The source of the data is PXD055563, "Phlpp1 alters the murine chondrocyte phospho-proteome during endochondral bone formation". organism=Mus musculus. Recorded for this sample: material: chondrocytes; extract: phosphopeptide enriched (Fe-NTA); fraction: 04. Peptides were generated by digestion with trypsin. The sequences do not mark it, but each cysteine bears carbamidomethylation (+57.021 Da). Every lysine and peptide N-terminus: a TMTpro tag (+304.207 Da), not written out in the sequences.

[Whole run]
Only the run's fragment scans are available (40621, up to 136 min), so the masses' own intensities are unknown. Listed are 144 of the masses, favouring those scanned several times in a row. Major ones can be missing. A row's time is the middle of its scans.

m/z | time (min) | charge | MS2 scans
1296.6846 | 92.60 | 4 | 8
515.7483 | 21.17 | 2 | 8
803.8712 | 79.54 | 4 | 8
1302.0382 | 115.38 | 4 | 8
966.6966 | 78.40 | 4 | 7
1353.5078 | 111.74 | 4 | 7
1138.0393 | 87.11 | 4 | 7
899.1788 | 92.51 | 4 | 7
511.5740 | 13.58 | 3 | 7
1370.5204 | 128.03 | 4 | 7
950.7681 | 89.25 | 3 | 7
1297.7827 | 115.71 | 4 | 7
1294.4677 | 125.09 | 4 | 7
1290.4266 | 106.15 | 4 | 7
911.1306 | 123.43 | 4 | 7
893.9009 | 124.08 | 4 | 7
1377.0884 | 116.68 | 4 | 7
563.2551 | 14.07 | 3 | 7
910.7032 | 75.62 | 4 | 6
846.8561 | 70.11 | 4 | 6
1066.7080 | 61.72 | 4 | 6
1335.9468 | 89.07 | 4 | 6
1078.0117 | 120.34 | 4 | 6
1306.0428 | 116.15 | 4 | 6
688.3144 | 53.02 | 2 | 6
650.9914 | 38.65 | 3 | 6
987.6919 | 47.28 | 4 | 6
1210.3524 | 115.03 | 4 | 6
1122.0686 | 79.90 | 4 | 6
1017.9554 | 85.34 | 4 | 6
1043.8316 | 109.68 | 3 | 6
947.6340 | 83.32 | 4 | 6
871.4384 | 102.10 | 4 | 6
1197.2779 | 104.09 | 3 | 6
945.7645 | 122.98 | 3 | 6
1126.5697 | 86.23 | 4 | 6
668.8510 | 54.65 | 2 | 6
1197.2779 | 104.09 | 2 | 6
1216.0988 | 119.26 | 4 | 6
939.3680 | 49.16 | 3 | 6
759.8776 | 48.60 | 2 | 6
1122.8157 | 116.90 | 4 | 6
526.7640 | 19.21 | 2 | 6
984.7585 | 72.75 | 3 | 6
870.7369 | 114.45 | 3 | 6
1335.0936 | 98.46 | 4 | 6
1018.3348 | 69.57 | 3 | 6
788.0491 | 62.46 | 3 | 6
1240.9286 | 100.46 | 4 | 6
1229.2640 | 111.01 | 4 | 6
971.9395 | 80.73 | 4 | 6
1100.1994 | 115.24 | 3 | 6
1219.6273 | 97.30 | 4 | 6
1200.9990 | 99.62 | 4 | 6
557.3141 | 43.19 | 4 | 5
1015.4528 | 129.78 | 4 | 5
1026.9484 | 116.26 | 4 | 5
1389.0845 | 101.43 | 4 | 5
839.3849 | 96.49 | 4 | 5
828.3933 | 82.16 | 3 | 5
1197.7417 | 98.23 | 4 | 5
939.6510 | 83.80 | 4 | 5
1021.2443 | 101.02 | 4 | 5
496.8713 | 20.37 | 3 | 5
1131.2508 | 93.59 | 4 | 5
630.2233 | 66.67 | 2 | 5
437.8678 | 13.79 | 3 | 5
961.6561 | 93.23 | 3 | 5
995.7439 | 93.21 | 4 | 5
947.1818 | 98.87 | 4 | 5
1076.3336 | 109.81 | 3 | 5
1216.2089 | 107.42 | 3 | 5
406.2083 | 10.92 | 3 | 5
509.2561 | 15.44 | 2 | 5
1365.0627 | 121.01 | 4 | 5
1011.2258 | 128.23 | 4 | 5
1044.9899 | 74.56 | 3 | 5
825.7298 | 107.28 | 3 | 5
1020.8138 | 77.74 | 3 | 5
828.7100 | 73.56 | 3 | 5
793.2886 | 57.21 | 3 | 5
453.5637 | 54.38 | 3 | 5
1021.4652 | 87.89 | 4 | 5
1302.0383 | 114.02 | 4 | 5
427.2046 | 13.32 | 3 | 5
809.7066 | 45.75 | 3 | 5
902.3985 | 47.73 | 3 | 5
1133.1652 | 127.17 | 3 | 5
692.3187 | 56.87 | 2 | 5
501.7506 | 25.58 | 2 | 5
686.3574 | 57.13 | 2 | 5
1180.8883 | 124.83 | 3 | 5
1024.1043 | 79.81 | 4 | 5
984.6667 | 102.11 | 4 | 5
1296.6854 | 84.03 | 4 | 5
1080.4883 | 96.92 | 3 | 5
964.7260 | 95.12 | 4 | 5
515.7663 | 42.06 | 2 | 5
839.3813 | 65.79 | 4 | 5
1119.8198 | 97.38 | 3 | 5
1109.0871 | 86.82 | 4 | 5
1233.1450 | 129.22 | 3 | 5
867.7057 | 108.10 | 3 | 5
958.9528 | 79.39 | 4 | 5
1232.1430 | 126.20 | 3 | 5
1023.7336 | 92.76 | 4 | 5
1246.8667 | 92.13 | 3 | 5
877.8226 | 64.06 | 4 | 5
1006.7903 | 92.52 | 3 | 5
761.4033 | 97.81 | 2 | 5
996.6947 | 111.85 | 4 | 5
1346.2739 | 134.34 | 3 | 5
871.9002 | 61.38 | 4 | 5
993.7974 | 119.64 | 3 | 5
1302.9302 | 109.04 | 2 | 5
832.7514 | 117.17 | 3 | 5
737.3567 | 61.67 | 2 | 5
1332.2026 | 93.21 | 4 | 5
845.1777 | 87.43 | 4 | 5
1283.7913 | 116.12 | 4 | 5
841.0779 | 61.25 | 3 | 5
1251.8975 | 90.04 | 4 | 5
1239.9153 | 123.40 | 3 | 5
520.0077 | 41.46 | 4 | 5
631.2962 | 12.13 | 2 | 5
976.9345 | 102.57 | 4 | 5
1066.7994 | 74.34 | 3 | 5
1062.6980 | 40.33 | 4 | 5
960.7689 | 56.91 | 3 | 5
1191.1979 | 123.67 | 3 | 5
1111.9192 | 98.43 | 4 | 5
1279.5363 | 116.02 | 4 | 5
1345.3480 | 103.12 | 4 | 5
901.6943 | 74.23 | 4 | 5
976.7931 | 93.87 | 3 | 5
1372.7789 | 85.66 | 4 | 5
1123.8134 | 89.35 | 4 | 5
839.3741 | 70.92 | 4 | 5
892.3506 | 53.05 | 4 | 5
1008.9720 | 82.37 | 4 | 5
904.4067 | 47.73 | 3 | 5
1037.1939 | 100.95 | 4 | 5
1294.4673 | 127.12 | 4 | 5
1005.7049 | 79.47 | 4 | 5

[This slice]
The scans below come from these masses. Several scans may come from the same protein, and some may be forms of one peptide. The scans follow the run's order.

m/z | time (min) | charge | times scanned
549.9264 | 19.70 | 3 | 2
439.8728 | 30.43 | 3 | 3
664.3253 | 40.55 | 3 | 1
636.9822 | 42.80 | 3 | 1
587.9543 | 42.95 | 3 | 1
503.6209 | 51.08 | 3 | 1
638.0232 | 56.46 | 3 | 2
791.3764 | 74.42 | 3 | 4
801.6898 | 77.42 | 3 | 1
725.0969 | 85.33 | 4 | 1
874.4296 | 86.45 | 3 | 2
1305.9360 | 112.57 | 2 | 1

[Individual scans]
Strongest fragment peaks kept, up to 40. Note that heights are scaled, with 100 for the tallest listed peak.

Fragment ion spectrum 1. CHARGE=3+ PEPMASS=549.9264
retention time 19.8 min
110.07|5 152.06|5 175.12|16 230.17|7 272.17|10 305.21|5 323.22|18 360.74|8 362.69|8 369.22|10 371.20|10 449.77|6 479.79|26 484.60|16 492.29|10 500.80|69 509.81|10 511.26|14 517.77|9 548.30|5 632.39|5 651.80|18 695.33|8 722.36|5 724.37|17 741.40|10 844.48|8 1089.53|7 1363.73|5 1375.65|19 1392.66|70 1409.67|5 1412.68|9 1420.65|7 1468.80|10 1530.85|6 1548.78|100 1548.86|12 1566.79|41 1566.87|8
Annotated peaks: 175.12 y1 +R | 272.17 y2 +P | 741.40 y6 | 371.20 y6^2 | 1089.53 y10 | 724.37 y6-NH3 | 362.69 y6-NH3^2 | 548.30 b3-H3PO4 | 722.36 b5-H3PO4 | 305.21 tag ion
Match: S[Phospho]SSSSSPSERPR
P(correct): 0.35
Next best: SS[Phospho]SSSSPSERPR (prob. 0.30); SSSSSS[Phospho]PSERPR (prob. 0.10); SSS[Phospho]SSSPSERPR (prob. 0.05); anything else (prob. 0.20)
Same sequence; the site is what is uncertain.

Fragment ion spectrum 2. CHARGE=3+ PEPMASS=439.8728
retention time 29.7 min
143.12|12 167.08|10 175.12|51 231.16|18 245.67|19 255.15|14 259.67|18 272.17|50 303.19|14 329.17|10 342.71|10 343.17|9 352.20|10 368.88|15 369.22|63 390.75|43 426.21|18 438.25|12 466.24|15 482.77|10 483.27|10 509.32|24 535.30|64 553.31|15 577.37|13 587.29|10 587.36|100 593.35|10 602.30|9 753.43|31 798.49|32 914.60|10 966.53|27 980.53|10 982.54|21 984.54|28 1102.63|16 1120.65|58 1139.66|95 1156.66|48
Annotated peaks: 175.12 y1 +R | 272.17 y2 +P | 369.22 y3 +P | 231.16 b1^2 +R | 259.67 b2^2 +G | 343.17 b3^2 +S[Phospho] | 255.15 y2-NH3 | 352.20 y3-NH3 | 438.25 y4-H3PO4 | 535.30 y5-H3PO4 | 587.36 b3-H3PO4 | 342.71 b4-H3PO4^2 | 426.21 b5-H3PO4^2
Match: RGS[Phospho]PS[Phospho]PPR
P(correct): 0.99
Next best: none found

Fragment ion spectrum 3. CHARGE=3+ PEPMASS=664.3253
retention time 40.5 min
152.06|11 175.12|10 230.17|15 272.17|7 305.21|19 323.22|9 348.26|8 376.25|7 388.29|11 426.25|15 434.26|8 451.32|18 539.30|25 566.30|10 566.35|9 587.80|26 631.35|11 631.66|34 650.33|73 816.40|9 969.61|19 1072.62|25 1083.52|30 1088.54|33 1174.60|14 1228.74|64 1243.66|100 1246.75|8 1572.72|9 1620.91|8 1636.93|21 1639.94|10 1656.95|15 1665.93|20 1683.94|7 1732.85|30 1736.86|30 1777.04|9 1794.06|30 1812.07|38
Annotated peaks: 451.32 y1 +K | 566.35 y2 +D | 426.25 y4^2 +ER | 539.30 y6^2 +PE | 434.26 b1 +E | 650.33 b3 +TD | 1243.66 y8-H3PO4 | 816.40 b5-H3PO4 | 631.66 p-H3PO4^3 | 305.21 tag ion
Match: ETDPS[Phospho]PEERDK
P(correct): 0.99
Next best: none found

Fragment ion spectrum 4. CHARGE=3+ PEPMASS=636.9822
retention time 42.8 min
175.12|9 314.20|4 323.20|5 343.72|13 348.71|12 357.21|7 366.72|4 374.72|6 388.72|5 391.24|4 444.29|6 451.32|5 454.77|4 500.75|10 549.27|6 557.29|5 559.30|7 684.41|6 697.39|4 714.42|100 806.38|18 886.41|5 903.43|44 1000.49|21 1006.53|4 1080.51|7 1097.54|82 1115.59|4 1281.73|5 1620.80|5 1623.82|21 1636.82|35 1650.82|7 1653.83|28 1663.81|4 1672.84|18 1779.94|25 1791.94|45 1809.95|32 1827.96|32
Annotated peaks: 175.12 y1 +R | 806.38 y7 | 903.43 y8 +P | 1000.49 y9 +P | 500.75 y9^2 | 1097.54 y10 +P | 549.27 y10^2 | 323.20 b3^2 +RPS | 886.41 y8-NH3 | 1080.51 y10-NH3 | 314.20 b3-H2O^2 | 714.42 b4-H3PO4 | 454.77 b6-H3PO4^2
Match: RPSS[Phospho]PPPPSCSSLR
P(correct): 0.80
Next best: RPS[Phospho]SPPPPSCSSLR (prob. 0.10)
Same sequence; the site is what is uncertain.

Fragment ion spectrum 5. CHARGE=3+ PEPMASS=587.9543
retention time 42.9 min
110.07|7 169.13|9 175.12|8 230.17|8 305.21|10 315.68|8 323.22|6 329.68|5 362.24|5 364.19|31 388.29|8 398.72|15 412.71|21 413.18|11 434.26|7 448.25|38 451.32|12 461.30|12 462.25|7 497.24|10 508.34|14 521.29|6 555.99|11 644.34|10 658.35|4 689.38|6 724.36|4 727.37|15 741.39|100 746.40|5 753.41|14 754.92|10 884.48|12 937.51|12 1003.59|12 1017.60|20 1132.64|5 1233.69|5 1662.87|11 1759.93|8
Annotated peaks: 175.12 y1 +R | 644.34 y6 | 741.39 y7 +P | 937.51 y9 +PV | 434.26 b1 +E | 521.29 b2 +S | 658.35 b3 +H | 329.68 b3^2 | 413.18 b4^2 +S[Phospho] | 724.36 y7-NH3 | 727.37 b4-H3PO4 | 364.19 b4-H3PO4^2 | 412.71 b5-H3PO4^2 | 462.25 b6-H3PO4^2 | 110.07 Imm-H | 305.21 tag ion
Match: ESHS[Phospho]PVPGPEVSR
P(correct): 0.99
Next best: none found

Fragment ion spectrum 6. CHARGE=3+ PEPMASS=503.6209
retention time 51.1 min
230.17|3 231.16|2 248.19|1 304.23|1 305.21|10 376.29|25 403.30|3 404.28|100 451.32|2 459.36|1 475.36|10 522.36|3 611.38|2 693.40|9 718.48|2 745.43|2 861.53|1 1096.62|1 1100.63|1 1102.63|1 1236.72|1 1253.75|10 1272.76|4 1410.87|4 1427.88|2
Annotated peaks: 451.32 y1 +K | 522.36 y2 +A | 718.48 y4 +PV | 231.16 b1^2 +R | 693.40 b3-H3PO4 | 305.21 tag ion
Match: RYS[Phospho]PVAK
P(correct): 0.90
Next best: none found

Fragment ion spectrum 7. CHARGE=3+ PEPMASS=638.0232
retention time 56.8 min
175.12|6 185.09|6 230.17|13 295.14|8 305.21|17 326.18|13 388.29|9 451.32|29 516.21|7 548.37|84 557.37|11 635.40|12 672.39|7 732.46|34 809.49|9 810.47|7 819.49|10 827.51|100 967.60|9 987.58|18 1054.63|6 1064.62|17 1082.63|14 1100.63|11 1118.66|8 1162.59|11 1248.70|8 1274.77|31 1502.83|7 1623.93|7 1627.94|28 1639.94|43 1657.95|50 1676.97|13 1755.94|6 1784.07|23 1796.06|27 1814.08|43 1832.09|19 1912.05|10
Annotated peaks: 451.32 y1 +K | 548.37 y2 +P | 635.40 y3 +S | 732.46 y4 +P | 819.49 y5 +S | 987.58 y7 +PA | 557.37 b2-NH3 | 827.51 b5-H3PO4 | 1082.63 b8-H3PO4 | 1162.59 b8-H2O | 1912.05 p | 185.09 int PS | 305.21 tag ion
Match: RLPSS[Phospho]PASPSPK
P(correct): 0.85
Next best: RLPS[Phospho]SPASPSPK (prob. 0.10)
Same sequence; the site is what is uncertain.

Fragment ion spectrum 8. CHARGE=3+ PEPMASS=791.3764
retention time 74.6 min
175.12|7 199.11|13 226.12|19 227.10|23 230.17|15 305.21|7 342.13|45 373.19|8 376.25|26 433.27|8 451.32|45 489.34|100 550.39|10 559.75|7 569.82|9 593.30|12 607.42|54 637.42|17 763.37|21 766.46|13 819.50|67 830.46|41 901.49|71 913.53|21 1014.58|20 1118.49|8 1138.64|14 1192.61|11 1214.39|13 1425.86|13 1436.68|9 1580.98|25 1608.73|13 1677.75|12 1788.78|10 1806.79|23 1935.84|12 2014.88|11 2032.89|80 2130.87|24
Annotated peaks: 451.32 y1 +K | 550.39 y2 +V | 637.42 y3 +S | 766.46 y4 +E | 913.53 y5 +F | 1138.64 y7 +PQ | 569.82 y7^2 | 433.27 b2 +GA | 593.30 b3 +C | 763.37 b5-H3PO4 | 305.21 tag ion
Match: GACST[Phospho]PEM[Oxidation]PQFESVK
P(correct): 0.55
Next best: GACS[Phospho]TPEM[Oxidation]PQFESVK (prob. 0.40)
Same sequence; the site is what is uncertain.

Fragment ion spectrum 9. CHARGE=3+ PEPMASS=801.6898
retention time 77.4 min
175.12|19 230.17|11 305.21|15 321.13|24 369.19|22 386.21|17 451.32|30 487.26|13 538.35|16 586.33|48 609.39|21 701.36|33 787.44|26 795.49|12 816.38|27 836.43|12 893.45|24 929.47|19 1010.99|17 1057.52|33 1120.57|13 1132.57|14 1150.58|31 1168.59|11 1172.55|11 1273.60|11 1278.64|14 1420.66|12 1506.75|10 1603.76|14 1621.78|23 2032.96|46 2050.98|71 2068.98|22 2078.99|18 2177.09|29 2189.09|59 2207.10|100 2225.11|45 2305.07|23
Annotated peaks: 175.12 y1 +R | 386.21 y3 +PN | 487.26 y4 +T | 586.33 y5 +V | 701.36 y6 +D | 929.47 y8 +LD | 1057.52 y9 +Q | 1172.55 y10 +D | 1273.60 y11 +T | 1420.66 y12 +F | 369.19 y3-NH3 | 305.21 tag ion
Match: S[Phospho]RTSS[Phospho]FTDQLDDVTPNR
P(correct): 0.30
Next best: S[Phospho]RTS[Phospho]SFTDQLDDVTPNR (prob. 0.25); SRTS[Phospho]S[Phospho]FTDQLDDVTPNR (prob. 0.15); S[Phospho]RT[Phospho]SSFTDQLDDVTPNR (prob. 0.10); anything else (prob. 0.20)
Same sequence; the site is what is uncertain.

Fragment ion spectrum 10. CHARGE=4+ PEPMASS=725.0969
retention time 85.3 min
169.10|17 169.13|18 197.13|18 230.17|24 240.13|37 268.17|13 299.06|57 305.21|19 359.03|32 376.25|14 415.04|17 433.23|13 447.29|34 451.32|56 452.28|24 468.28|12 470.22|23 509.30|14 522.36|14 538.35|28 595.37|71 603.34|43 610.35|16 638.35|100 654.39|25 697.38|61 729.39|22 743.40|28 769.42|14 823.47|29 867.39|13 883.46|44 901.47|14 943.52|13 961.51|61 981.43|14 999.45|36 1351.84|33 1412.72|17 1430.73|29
Annotated peaks: 451.32 y1 +K | 538.35 y2 +S | 595.37 y3 +G | 823.47 y5 +PM | 376.25 b1 +A | 447.29 b2 +A | 999.45 b7 | 603.34 b4-H3PO4 | 867.39 b6-H2O | 901.47 b7-H3PO4 | 981.43 b7-H2O | 240.13 int PAA | 268.17 int PVA | 470.22 int PVASD | 305.21 tag ion
Match: AASS[Phospho]PSNPAALPVASDSS[Phospho]PMGSK
P(correct): 0.40
Next best: AASS[Phospho]PSNPAALPVAS[Phospho]DSSPMGSK (prob. 0.15); AASS[Phospho]PSNPAALPVASDS[Phospho]SPMGSK (prob. 0.15); AAS[Phospho]SPSNPAALPVASDSS[Phospho]PMGSK (prob. 0.10); anything else (prob. 0.20)
Same sequence; the site is what is uncertain.

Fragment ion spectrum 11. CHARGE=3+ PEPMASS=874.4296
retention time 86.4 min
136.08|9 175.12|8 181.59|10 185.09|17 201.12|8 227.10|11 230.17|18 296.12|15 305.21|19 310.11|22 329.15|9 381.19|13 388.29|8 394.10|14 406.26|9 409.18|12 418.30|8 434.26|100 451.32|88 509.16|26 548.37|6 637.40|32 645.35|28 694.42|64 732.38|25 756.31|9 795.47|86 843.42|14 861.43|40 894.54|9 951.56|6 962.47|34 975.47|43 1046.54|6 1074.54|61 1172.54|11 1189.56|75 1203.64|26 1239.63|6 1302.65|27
Annotated peaks: 451.32 y1 +K | 637.40 y2 +W | 694.42 y3 +G | 795.47 y4 +T | 894.54 y5 +V | 951.56 y6 +G | 434.26 b1 +E | 645.35 b3 +PN | 732.38 b4 +S | 861.43 b5 +E | 975.47 b6 +N | 1074.54 b7 +V | 1189.56 b8 +D | 1302.65 b9 +I | 843.42 b5-H2O | 1172.54 b8-NH3 | 406.26 a1 | 1046.54 a7 | 201.12 int IS | 329.15 int NVD | 305.21 tag ion
Match: EPNSENVDISS[Phospho]GGGVTGWK
P(correct): 0.60
Next best: EPNSENVDIS[Phospho]SGGGVTGWK (prob. 0.35)
Same sequence; the site is what is uncertain.

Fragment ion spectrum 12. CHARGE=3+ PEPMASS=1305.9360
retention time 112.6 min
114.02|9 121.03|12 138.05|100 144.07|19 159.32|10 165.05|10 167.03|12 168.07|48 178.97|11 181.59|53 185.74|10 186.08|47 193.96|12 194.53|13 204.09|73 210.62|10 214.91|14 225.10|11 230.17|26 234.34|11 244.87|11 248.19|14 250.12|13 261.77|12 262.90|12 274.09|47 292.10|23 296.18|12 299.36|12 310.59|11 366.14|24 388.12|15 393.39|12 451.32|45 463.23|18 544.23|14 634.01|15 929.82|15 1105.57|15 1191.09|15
Annotated peaks: nothing assigned
Match: not identified

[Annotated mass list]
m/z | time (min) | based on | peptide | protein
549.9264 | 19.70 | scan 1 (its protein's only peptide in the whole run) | S[Phospho]SSSSSPSERPR (only a guess) | Eml3, if the peptide is right (rests on one peptide)
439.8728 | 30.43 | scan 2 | RGS[Phospho]PS[Phospho]PPR | Znf318
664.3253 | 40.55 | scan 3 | ETDPS[Phospho]PEERDK | Epb41l1
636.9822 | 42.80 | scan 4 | RPSS[Phospho]PPPPSCSSLR (site uncertain) | Znf318
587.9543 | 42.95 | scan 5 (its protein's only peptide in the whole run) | ESHS[Phospho]PVPGPEVSR | Zscan20 (rests on one peptide)
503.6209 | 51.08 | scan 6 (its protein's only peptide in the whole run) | RYS[Phospho]PVAK | Dlg4 (rests on one peptide)
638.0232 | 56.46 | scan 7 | RLPSS[Phospho]PASPSPK (site uncertain) | Epb41l1
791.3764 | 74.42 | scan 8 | GACST[Phospho]PEM[Oxidation]PQFESVK (site uncertain) | Epb41l1
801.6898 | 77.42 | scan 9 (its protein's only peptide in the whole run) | S[Phospho]RTSS[Phospho]FTDQLDDVTPNR (only a guess) | Golga4, if the peptide is right (rests on one peptide)
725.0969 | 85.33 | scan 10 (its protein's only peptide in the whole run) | AASS[Phospho]PSNPAALPVASDSS[Phospho]PMGSK (site uncertain) | Rai1 (rests on one peptide)
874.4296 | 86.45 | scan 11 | EPNSENVDISS[Phospho]GGGVTGWK (site uncertain) | Rab10
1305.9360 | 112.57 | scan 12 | no label | -

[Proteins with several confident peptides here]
- Scans 2 and 4: 2 peptides of Zinc finger protein 318 (Znf318, Q99PP2). These scans cover residues 38-51 and 77-84 of its 2237 residues.
- Scans 3, 7 and 8: 3 peptides of Band 4.1-like protein 1 (Epb41l1, Q9Z2H5). These scans cover residues 537-548, 681-695 and 864-874 of its 879 residues.